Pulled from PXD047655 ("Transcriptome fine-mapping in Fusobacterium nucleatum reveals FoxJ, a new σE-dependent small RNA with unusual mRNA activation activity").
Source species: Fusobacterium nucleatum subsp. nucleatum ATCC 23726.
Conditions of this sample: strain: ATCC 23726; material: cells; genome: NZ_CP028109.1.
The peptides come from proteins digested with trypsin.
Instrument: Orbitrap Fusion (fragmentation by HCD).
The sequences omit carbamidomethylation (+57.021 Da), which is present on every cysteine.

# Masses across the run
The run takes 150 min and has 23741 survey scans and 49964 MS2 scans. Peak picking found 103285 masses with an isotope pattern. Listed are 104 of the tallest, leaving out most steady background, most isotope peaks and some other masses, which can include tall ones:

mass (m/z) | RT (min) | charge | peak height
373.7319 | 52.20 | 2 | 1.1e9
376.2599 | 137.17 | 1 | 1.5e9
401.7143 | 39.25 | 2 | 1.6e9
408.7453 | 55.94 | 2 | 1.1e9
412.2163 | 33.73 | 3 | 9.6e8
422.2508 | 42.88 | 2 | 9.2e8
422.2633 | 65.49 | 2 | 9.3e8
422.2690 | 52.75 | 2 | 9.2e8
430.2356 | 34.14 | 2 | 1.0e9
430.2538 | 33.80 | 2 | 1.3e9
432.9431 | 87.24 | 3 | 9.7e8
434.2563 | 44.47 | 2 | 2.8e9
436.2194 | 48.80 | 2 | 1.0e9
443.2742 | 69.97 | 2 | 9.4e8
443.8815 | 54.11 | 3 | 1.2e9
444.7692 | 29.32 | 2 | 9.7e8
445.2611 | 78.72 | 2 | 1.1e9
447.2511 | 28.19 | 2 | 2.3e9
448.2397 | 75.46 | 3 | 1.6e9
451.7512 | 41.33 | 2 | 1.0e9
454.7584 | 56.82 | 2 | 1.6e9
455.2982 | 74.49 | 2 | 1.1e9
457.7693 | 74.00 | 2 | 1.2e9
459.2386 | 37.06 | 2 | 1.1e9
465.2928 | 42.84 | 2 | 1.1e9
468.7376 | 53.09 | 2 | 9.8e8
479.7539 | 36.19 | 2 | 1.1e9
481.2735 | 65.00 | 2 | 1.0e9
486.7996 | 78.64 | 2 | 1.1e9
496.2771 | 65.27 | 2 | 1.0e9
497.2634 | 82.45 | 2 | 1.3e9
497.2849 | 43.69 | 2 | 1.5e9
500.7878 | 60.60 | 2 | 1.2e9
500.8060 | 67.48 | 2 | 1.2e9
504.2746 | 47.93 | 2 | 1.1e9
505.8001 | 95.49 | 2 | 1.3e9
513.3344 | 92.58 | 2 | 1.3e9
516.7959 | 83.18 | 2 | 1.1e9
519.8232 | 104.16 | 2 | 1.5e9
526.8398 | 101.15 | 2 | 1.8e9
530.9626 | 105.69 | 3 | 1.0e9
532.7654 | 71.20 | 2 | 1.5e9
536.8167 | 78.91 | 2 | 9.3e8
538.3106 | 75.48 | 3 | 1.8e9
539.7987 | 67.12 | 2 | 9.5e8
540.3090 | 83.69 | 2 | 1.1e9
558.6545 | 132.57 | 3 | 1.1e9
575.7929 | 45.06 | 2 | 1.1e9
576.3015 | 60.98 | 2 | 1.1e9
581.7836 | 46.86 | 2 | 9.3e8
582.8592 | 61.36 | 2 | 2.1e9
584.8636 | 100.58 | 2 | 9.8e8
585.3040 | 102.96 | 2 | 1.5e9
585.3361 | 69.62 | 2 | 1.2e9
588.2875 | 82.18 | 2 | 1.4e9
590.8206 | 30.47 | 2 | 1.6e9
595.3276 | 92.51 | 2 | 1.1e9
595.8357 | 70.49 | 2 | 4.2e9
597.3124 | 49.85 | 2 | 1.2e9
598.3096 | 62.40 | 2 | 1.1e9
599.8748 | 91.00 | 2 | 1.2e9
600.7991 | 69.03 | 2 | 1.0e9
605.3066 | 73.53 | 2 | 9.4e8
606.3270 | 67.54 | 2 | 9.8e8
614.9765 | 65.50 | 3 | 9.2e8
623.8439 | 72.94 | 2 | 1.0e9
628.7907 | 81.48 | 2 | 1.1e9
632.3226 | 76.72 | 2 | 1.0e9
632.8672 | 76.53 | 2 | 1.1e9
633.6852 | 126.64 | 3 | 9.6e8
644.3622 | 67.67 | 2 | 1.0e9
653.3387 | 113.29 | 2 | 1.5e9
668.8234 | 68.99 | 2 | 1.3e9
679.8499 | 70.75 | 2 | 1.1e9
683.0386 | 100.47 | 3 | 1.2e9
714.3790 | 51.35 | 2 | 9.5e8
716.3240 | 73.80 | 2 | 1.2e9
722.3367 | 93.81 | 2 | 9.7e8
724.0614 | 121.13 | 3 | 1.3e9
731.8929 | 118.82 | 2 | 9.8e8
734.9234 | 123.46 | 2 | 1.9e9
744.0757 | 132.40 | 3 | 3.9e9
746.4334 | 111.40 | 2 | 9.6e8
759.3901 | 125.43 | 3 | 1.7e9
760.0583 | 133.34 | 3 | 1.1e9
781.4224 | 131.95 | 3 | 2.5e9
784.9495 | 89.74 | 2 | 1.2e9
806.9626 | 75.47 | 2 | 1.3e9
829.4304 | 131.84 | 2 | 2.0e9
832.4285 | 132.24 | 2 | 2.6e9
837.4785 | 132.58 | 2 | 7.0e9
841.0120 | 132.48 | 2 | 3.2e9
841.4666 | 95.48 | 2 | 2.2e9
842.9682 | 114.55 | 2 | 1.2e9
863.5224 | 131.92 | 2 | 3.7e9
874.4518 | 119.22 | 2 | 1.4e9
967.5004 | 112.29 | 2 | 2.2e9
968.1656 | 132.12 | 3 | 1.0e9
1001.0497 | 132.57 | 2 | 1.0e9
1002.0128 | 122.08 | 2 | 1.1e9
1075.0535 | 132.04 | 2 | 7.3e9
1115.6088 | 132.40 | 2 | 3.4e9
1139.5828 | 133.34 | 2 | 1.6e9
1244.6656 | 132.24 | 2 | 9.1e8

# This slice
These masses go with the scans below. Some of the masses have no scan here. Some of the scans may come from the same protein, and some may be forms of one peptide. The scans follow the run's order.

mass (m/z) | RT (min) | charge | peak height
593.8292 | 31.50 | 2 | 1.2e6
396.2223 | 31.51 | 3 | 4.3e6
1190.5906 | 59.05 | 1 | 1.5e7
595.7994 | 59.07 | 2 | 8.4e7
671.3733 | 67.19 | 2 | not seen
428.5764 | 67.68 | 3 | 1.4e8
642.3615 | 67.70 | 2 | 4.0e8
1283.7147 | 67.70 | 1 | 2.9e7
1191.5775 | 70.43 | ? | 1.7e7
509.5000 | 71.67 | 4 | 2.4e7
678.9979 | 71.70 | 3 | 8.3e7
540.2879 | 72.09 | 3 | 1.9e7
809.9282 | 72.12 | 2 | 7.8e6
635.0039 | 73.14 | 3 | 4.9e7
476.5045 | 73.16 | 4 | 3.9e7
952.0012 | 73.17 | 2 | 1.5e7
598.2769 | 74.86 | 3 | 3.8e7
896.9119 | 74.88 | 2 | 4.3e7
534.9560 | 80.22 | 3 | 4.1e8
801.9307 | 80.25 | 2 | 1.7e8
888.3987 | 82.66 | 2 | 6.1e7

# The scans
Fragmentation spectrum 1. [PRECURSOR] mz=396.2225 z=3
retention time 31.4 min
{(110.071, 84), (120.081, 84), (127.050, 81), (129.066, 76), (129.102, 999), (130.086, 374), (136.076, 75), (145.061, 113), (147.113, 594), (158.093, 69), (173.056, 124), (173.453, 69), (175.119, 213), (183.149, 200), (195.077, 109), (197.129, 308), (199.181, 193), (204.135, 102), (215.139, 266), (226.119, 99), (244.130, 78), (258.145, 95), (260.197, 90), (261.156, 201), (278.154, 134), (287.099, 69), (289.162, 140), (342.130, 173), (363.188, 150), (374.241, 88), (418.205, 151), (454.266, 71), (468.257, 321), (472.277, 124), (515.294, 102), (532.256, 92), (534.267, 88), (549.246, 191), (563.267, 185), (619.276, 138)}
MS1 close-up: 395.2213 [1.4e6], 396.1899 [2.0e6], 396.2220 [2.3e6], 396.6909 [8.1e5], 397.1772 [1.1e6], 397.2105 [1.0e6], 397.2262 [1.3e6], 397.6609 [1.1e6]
Possible peptides:
#1 KPIKTPEDMK: 90%
What each peak is: 129.102 y1-H2O, 130.086 y1-NH3, 147.113 y1, 278.154 y2, 619.276 y5

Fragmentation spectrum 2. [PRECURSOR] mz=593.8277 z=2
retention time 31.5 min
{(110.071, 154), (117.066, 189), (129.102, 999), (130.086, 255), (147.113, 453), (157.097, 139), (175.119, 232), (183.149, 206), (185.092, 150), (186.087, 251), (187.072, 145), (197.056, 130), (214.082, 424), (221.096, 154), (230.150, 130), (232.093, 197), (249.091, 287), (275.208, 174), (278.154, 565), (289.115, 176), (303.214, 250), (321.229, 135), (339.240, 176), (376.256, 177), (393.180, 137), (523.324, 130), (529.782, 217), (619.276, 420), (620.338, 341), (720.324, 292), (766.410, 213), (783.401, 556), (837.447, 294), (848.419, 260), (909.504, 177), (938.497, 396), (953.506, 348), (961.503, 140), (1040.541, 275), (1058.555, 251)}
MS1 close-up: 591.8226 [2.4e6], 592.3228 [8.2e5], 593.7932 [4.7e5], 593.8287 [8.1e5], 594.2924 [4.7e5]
Same neutral mass as scan 1, in a different charge state and at about the same time. Shared peaks include scan 1's y1, y2 and y5.
Possible peptides:
#1 KPIKTPEDMK: 99%
What each peak is: 129.102 y1-H2O, 130.086 y1-NH3, 147.113 y1, 278.154 y2, 321.229 b3-H2O, 339.240 b3, 393.180 y3, 529.782 y9++, 619.276 y5, 720.324 y6, 848.419 y7, 909.504 b8, 961.503 y8, 1040.541 b9, 1058.555 y9
Further peaks fit a co-eluting peptide: M[Oxidation]TTANEFTKK, charge 2, m/z 593.79; its peaks: 249.091 b2, 275.208 y2, 376.256 y3, 523.324 y4, 766.410 y6, 837.447 y7, 938.497 y8

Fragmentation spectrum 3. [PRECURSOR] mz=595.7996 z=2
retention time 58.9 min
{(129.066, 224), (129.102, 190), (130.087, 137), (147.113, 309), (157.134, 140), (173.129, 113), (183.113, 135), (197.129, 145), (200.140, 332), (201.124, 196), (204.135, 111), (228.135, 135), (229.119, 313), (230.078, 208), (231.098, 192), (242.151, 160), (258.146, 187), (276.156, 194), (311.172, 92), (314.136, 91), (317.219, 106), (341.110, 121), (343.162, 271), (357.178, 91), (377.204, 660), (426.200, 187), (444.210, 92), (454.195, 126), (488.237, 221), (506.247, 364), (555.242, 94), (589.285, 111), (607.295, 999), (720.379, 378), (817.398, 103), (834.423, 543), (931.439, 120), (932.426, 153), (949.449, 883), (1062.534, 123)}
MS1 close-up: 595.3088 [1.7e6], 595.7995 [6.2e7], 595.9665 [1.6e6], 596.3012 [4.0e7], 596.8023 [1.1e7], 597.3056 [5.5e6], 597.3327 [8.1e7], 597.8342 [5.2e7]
Possible peptides:
#1 GALDNLTETEK: 99%
What each peak is: 129.066 b2, 129.102 y1-H2O, 130.087 y1-NH3, 147.113 y1, 200.140 int(NL-CO), 201.124 int(LD-CO), 228.135 int(NL), 229.119 int(LD), 230.078 int(DN), 231.098 int(TE), 242.151 b3, 258.146 y2-H2O, 276.156 y2, 343.162 int(LDN), 357.178 b4, 377.204 y3, 444.210 int(DNLT), 454.195 b5-NH3, 488.237 y4-H2O, 506.247 y4, 589.285 y5-H2O, 607.295 y5, 720.379 y6, 817.398 y7-NH3, 834.423 y7, 931.439 y8-H2O, 932.426 y8-NH3, 949.449 y8, 1062.534 y9

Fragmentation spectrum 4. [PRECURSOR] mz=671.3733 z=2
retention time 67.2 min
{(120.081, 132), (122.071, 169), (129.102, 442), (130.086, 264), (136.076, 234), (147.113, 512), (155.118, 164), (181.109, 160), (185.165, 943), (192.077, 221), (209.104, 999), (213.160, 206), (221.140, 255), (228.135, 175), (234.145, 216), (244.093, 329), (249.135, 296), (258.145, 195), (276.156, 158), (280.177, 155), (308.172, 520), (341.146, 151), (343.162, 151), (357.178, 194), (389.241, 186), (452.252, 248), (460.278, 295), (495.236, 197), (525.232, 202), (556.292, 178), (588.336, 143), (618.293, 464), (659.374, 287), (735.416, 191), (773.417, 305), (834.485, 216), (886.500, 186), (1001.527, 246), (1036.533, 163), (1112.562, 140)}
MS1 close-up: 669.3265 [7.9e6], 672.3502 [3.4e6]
Possible peptides:
#1 LVQDLNAQALEK: 99%
What each peak is: 129.102 y1-H2O, 130.086 y1-NH3, 147.113 y1, 185.165 a2, 213.160 b2, 258.145 y2-H2O, 276.156 y2, 343.162 int(VQD), 357.178 int(QDL), 389.241 y3, 460.278 y4, 556.292 y10-H2O++, 588.336 y5, 659.374 y6, 773.417 y7, 886.500 y8, 1001.527 y9, 1112.562 y10-NH3

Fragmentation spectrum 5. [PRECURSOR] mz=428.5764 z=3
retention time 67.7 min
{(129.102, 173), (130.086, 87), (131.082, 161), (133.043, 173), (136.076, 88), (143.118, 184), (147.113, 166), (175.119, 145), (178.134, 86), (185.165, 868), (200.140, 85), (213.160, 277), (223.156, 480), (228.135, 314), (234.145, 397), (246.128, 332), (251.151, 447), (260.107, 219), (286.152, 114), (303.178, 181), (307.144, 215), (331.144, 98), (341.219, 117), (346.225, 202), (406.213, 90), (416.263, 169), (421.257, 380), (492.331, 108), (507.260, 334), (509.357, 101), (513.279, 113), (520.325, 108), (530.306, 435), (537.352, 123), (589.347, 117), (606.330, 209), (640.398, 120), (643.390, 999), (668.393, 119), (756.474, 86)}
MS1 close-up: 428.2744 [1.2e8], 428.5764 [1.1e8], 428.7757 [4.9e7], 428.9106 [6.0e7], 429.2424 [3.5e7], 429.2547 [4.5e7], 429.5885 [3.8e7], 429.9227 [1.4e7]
Possible peptides:
#1 HLLGVSAVCISK: 99%
What each peak is: 129.102 y1-H2O, 130.086 y1-NH3, 133.043 imm(C(cam)), 147.113 y1, 223.156 a2, 234.145 y2, 251.151 b2, 331.144 int(AVC), 346.225 b3-H2O, 421.257 b4, 492.331 a5, 507.260 y4, 520.325 b5, 589.347 b6-H2O, 606.330 y5

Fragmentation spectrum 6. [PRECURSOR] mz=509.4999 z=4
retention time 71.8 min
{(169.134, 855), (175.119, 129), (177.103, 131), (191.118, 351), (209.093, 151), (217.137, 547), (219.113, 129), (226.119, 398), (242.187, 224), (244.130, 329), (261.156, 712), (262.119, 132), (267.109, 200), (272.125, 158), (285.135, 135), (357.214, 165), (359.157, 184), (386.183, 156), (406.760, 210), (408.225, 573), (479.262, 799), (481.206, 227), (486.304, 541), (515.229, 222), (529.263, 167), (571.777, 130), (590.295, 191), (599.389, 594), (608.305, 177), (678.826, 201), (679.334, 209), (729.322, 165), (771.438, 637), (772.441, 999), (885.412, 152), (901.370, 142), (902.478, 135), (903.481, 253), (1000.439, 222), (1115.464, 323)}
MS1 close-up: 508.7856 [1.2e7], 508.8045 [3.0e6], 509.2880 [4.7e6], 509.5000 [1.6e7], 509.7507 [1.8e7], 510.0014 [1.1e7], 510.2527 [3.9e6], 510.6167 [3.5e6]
Possible peptides:
#1 LKDN[Deamidated]GVTFHEVDAEAFNK: 95%
What each peak is: 242.187 b2, 244.130 y2-NH3, 261.156 y2, 272.125 int(N[Deamidated]GV), 357.214 b3, 359.157 int(KDN[Deamidated]), 386.183 int(TFH), 408.225 y3, 479.262 y4, 481.206 int(HEVD), 515.229 int(TFHE), 529.263 b5, 571.777 b10++, 590.295 y5-H2O, 608.305 y5, 678.826 b12++, 679.334 b12++ M+1

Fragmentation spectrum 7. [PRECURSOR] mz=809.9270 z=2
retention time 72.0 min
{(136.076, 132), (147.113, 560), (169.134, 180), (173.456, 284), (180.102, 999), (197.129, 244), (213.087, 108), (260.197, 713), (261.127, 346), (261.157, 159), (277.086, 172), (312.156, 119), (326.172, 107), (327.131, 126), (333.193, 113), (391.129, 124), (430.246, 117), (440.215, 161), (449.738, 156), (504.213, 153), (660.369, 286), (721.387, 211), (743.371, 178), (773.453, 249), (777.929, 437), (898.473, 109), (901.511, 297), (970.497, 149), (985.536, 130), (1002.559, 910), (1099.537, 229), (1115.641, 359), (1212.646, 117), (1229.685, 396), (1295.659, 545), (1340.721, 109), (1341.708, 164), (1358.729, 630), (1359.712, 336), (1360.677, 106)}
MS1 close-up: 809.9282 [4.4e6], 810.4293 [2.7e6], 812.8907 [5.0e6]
Possible peptides:
#1 IM[Oxidation]ENLTQIREDIK: 99%
What each peak is: 147.113 y1, 197.129 b2-CH4SO, 260.197 y2, 261.127 b2, 277.086 int(M[Oxidation]E), 326.172 b3-CH4SO, 391.129 int(M[Oxidation]EN), 440.215 b4-CH4SO, 504.213 b4, 660.369 y5, 773.453 y6, 777.929 precursor-CH4SO++, 901.511 y7, 985.536 y8-NH3, 1002.559 y8, 1115.641 y9, 1229.685 y10, 1295.659 b11-CH4SO, 1340.721 y11-H2O, 1341.708 y11-NH3, 1358.729 y11

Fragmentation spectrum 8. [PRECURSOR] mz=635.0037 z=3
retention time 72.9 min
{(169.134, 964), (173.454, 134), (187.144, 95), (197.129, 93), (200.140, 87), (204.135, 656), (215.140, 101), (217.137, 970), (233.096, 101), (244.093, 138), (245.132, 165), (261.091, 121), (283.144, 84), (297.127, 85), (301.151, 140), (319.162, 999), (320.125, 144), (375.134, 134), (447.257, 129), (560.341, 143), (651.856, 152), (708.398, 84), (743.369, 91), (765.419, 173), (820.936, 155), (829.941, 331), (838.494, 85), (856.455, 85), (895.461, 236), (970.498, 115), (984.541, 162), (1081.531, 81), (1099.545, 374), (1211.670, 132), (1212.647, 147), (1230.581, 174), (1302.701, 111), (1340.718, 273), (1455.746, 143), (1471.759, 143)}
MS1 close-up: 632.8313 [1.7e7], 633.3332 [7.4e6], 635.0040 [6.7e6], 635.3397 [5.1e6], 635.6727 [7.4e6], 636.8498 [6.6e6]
Possible peptides:
#1 IMENLTQIREDIKN[Deamidated]GK: 99%
What each peak is: 187.144 int(LT-CO), 197.129 int(LT-H2O), 204.135 y2, 215.140 int(LT), 217.137 a2, 233.096 int(ME-CO), 244.093 int(EN), 245.132 b2, 261.091 int(ME), 301.151 y3-H2O, 319.162 y3, 375.134 int(MEN), 447.257 y4, 560.341 y5, 651.856 y11++, 708.398 y12++, 765.419 y13++, 820.936 y14-H2O++, 829.941 y14++, 895.461 y15++, 1302.701 y11

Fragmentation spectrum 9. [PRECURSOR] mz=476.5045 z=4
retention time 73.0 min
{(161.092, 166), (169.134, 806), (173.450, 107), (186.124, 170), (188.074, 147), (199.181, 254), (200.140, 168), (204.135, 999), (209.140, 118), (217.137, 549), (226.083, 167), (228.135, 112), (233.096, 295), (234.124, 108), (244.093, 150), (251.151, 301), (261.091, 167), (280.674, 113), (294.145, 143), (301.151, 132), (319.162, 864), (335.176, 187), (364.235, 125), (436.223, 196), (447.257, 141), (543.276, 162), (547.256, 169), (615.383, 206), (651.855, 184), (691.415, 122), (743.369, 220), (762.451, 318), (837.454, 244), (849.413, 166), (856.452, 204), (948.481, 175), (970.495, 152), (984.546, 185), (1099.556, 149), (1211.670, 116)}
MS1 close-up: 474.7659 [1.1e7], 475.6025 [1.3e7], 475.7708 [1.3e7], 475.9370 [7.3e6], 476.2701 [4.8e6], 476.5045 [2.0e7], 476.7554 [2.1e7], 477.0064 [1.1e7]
The same neutral mass as scan 8, at another charge and at about the same time. Recurring here: scan 8's y2, y3, y4 and y11++.
Possible peptides:
#1 IMENLTQIREDIKN[Deamidated]GK: 90%
What each peak is: 186.124 y2-H2O, 204.135 y2, 217.137 a2, 280.674 y5++, 301.151 y3-H2O, 319.162 y3, 447.257 y4, 651.855 y11++

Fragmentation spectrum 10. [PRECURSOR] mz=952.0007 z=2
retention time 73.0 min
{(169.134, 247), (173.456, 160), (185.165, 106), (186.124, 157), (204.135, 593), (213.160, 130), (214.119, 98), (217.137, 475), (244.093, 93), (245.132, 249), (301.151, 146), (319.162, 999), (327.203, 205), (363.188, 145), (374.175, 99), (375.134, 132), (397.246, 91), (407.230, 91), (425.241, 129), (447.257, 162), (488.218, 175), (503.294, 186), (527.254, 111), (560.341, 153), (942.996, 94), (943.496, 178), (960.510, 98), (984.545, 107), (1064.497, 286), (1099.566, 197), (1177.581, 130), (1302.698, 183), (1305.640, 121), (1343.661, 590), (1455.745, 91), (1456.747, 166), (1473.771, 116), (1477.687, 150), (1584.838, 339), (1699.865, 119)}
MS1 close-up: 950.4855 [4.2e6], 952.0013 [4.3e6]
The same neutral mass as scan 9, in a different charge state and at about the same time. The peaks in common include that scan's y2, y3 and y4.
Possible peptides:
#1 IMENLTQIREDIKN[Deamidated]GK: 99%
What each peak is: 186.124 y2-H2O, 204.135 y2, 217.137 a2, 244.093 int(EN), 245.132 b2, 301.151 y3-H2O, 319.162 y3, 374.175 b3, 375.134 int(MEN), 447.257 y4, 488.218 b4, 560.341 y5, 942.996 precursor-H2O++, 943.496 b8, 960.510 y8, 1302.698 y11, 1343.661 b11, 1456.747 b12, 1584.838 b13, 1699.865 b14

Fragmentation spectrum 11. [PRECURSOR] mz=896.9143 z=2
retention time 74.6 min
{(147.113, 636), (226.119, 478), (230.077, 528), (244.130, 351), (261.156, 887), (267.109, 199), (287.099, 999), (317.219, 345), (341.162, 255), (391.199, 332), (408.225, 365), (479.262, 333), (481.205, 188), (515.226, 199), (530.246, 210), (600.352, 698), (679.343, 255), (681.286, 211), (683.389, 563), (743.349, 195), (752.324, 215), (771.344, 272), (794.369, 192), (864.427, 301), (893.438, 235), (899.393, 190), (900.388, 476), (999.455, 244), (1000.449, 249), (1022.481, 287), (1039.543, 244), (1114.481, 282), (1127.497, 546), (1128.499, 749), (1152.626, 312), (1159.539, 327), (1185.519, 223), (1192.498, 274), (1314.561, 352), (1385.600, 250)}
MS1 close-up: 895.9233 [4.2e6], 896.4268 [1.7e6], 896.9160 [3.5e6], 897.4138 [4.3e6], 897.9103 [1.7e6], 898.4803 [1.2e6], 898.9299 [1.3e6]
Relative to scan 6, the neutral mass is about 242.16 Da lighter. Shared peaks include that scan's y2, y3 and y4. Shifted by that mass: scan 6's b5 to 287.099 (b3 here).
Possible peptides:
#1 DNGVTFHEVDAEAFNK: 99%
What each peak is: 147.113 y1, 230.077 b2, 244.130 y2-NH3, 261.156 y2, 267.109 int(HE), 287.099 b3, 391.199 y3-NH3, 408.225 y3, 479.262 y4, 481.205 int(HEVD), 515.226 int(TFHE), 679.343 y6, 743.349 a7, 771.344 b7, 794.369 y7, 893.438 y8, 900.388 b8, 999.455 b9, 1022.481 y9, 1114.481 b10, 1159.539 y10, 1185.519 b11, 1314.561 b12, 1385.600 b13

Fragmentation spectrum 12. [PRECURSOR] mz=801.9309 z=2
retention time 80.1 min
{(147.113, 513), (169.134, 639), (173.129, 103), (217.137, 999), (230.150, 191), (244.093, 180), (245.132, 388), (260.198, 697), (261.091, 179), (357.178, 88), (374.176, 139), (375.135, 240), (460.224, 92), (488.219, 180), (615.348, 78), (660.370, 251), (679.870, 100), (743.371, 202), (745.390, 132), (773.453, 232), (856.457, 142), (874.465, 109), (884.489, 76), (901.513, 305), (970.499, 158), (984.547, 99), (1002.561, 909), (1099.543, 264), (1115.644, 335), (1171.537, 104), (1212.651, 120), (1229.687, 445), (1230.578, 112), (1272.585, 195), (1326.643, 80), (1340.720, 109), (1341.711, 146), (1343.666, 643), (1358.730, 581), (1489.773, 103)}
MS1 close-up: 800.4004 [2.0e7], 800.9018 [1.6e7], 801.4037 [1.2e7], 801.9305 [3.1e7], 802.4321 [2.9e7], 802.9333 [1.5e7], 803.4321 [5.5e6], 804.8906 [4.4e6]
Compared with scan 7, this peptide measures about 15.99 Da lighter. The peaks in common include that scan's y2, y5, y6, y7, y8, y9, y10 and y11. Moved by the same mass: scan 7's b2 to 245.132, b4 to 488.219.
Possible peptides:
#1 IMENLTQIREDIK: 99%
What each peak is: 147.113 y1, 217.137 a2, 244.093 int(EN), 245.132 b2, 260.198 y2, 261.091 int(ME), 357.178 int(ENL), 374.176 b3, 375.135 int(MEN), 460.224 a4, 488.219 b4, 615.348 y10++, 660.370 y5, 679.870 y11++, 745.390 y12++, 773.453 y6, 884.489 y7-NH3, 901.513 y7, 984.547 y8-H2O, 1002.561 y8, 1115.644 y9, 1212.651 y10-NH3, 1229.687 y10, 1326.643 b11-NH3, 1340.720 y11-H2O, 1341.711 y11-NH3, 1343.666 b11, 1358.730 y11, 1489.773 y12

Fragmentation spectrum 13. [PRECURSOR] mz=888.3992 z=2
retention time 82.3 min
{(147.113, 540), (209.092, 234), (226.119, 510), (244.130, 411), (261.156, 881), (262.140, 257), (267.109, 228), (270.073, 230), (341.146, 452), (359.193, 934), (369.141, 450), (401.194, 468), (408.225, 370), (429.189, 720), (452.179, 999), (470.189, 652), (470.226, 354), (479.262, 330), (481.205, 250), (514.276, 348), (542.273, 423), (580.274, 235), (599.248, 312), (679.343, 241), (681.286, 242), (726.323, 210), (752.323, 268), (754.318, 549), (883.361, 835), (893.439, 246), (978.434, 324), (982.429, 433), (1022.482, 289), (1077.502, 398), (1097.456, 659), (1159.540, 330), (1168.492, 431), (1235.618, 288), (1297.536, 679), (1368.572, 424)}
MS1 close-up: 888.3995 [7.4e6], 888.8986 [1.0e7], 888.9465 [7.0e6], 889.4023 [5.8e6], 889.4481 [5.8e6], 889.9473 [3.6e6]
Relative to scan 11, the neutral mass is about 17.03 Da lighter. Recurring here: scan 11's y1, y2, y3, y4, y6, y8, y9 and y10. Shifted by that mass: scan 11's b3 to 270.073, b7 to 754.318, b8 to 883.361, b9 to 982.429, b10 to 1097.456.
Possible peptides:
#1 DN[Ammonia-loss]GVTFHEVDAEAFNK: 70%
What each peak is: 147.113 y1, 244.130 y2-NH3, 261.156 y2, 267.109 int(HE), 270.073 b3, 341.146 a4, 369.141 b4, 408.225 y3, 452.179 b5-H2O, 470.189 b5, 479.262 y4, 481.205 int(HEVD), 580.274 y10++, 599.248 b6-H2O, 679.343 y6, 726.323 a7, 754.318 b7, 883.361 b8, 893.439 y8, 982.429 b9, 1022.482 y9, 1097.456 b10, 1159.540 y10, 1168.492 b11, 1297.536 b12, 1368.572 b13

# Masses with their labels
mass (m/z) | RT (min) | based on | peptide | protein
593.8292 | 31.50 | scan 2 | KPIKTPEDMK | Bacterial extracellular solute-binding protein, family 7 (D5RB53)
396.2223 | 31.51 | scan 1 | KPIKTPEDMK | Bacterial extracellular solute-binding protein, family 7 (D5RB53)
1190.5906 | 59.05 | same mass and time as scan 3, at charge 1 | GALDNLTETEK | Bacterial extracellular solute-binding protein, family 7 (D5RB53)
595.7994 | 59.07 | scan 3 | GALDNLTETEK | Bacterial extracellular solute-binding protein, family 7 (D5RB53)
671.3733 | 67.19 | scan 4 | LVQDLNAQALEK | Bacterial extracellular solute-binding protein, family 7 (D5RB53)
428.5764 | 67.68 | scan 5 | HLLGVSAVCISK | Bacterial extracellular solute-binding protein, family 7 (D5RB53)
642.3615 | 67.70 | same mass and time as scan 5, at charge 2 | HLLGVSAVCISK | Bacterial extracellular solute-binding protein, family 7 (D5RB53)
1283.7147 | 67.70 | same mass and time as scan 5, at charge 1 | HLLGVSAVCISK | Bacterial extracellular solute-binding protein, family 7 (D5RB53)
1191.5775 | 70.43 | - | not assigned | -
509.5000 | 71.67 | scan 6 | LKDN[Deamidated]GVTFHEVDAEAFNK | Bacterial extracellular solute-binding protein, family 7 (D5RB53)
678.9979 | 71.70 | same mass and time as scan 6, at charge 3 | LKDN[Deamidated]GVTFHEVDAEAFNK | Bacterial extracellular solute-binding protein, family 7 (D5RB53)
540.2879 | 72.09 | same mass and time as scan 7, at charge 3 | IM[Oxidation]ENLTQIREDIK | Bacterial extracellular solute-binding protein, family 7 (D5RB53)
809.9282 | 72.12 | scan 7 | IM[Oxidation]ENLTQIREDIK | Bacterial extracellular solute-binding protein, family 7 (D5RB53)
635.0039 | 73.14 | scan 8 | IMENLTQIREDIKN[Deamidated]GK | Bacterial extracellular solute-binding protein, family 7 (D5RB53)
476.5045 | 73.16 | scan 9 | IMENLTQIREDIKN[Deamidated]GK | Bacterial extracellular solute-binding protein, family 7 (D5RB53)
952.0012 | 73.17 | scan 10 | IMENLTQIREDIKN[Deamidated]GK | Bacterial extracellular solute-binding protein, family 7 (D5RB53)
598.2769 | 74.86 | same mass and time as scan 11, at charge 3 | DNGVTFHEVDAEAFNK | Bacterial extracellular solute-binding protein, family 7 (D5RB53)
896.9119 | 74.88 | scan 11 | DNGVTFHEVDAEAFNK | Bacterial extracellular solute-binding protein, family 7 (D5RB53)
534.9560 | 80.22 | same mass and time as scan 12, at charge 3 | IMENLTQIREDIK | Bacterial extracellular solute-binding protein, family 7 (D5RB53)
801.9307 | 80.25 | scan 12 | IMENLTQIREDIK | Bacterial extracellular solute-binding protein, family 7 (D5RB53)
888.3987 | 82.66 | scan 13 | DN[Ammonia-loss]GVTFHEVDAEAFNK (uncertain) | Bacterial extracellular solute-binding protein, family 7 (D5RB53), if the peptide is right

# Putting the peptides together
- Scans 1, 2, 3, 4, 5, 6, 7, 8, 9, 10, 11 and 12: 8 peptides of Bacterial extracellular solute-binding protein, family 7 (HMPREF0397_0438, D5RB53). These scans cover residues 137-148, 168-177, 244-255, 276-286, 295-312 and 332-347 of its 347 residues. Scan 13 may belong here too.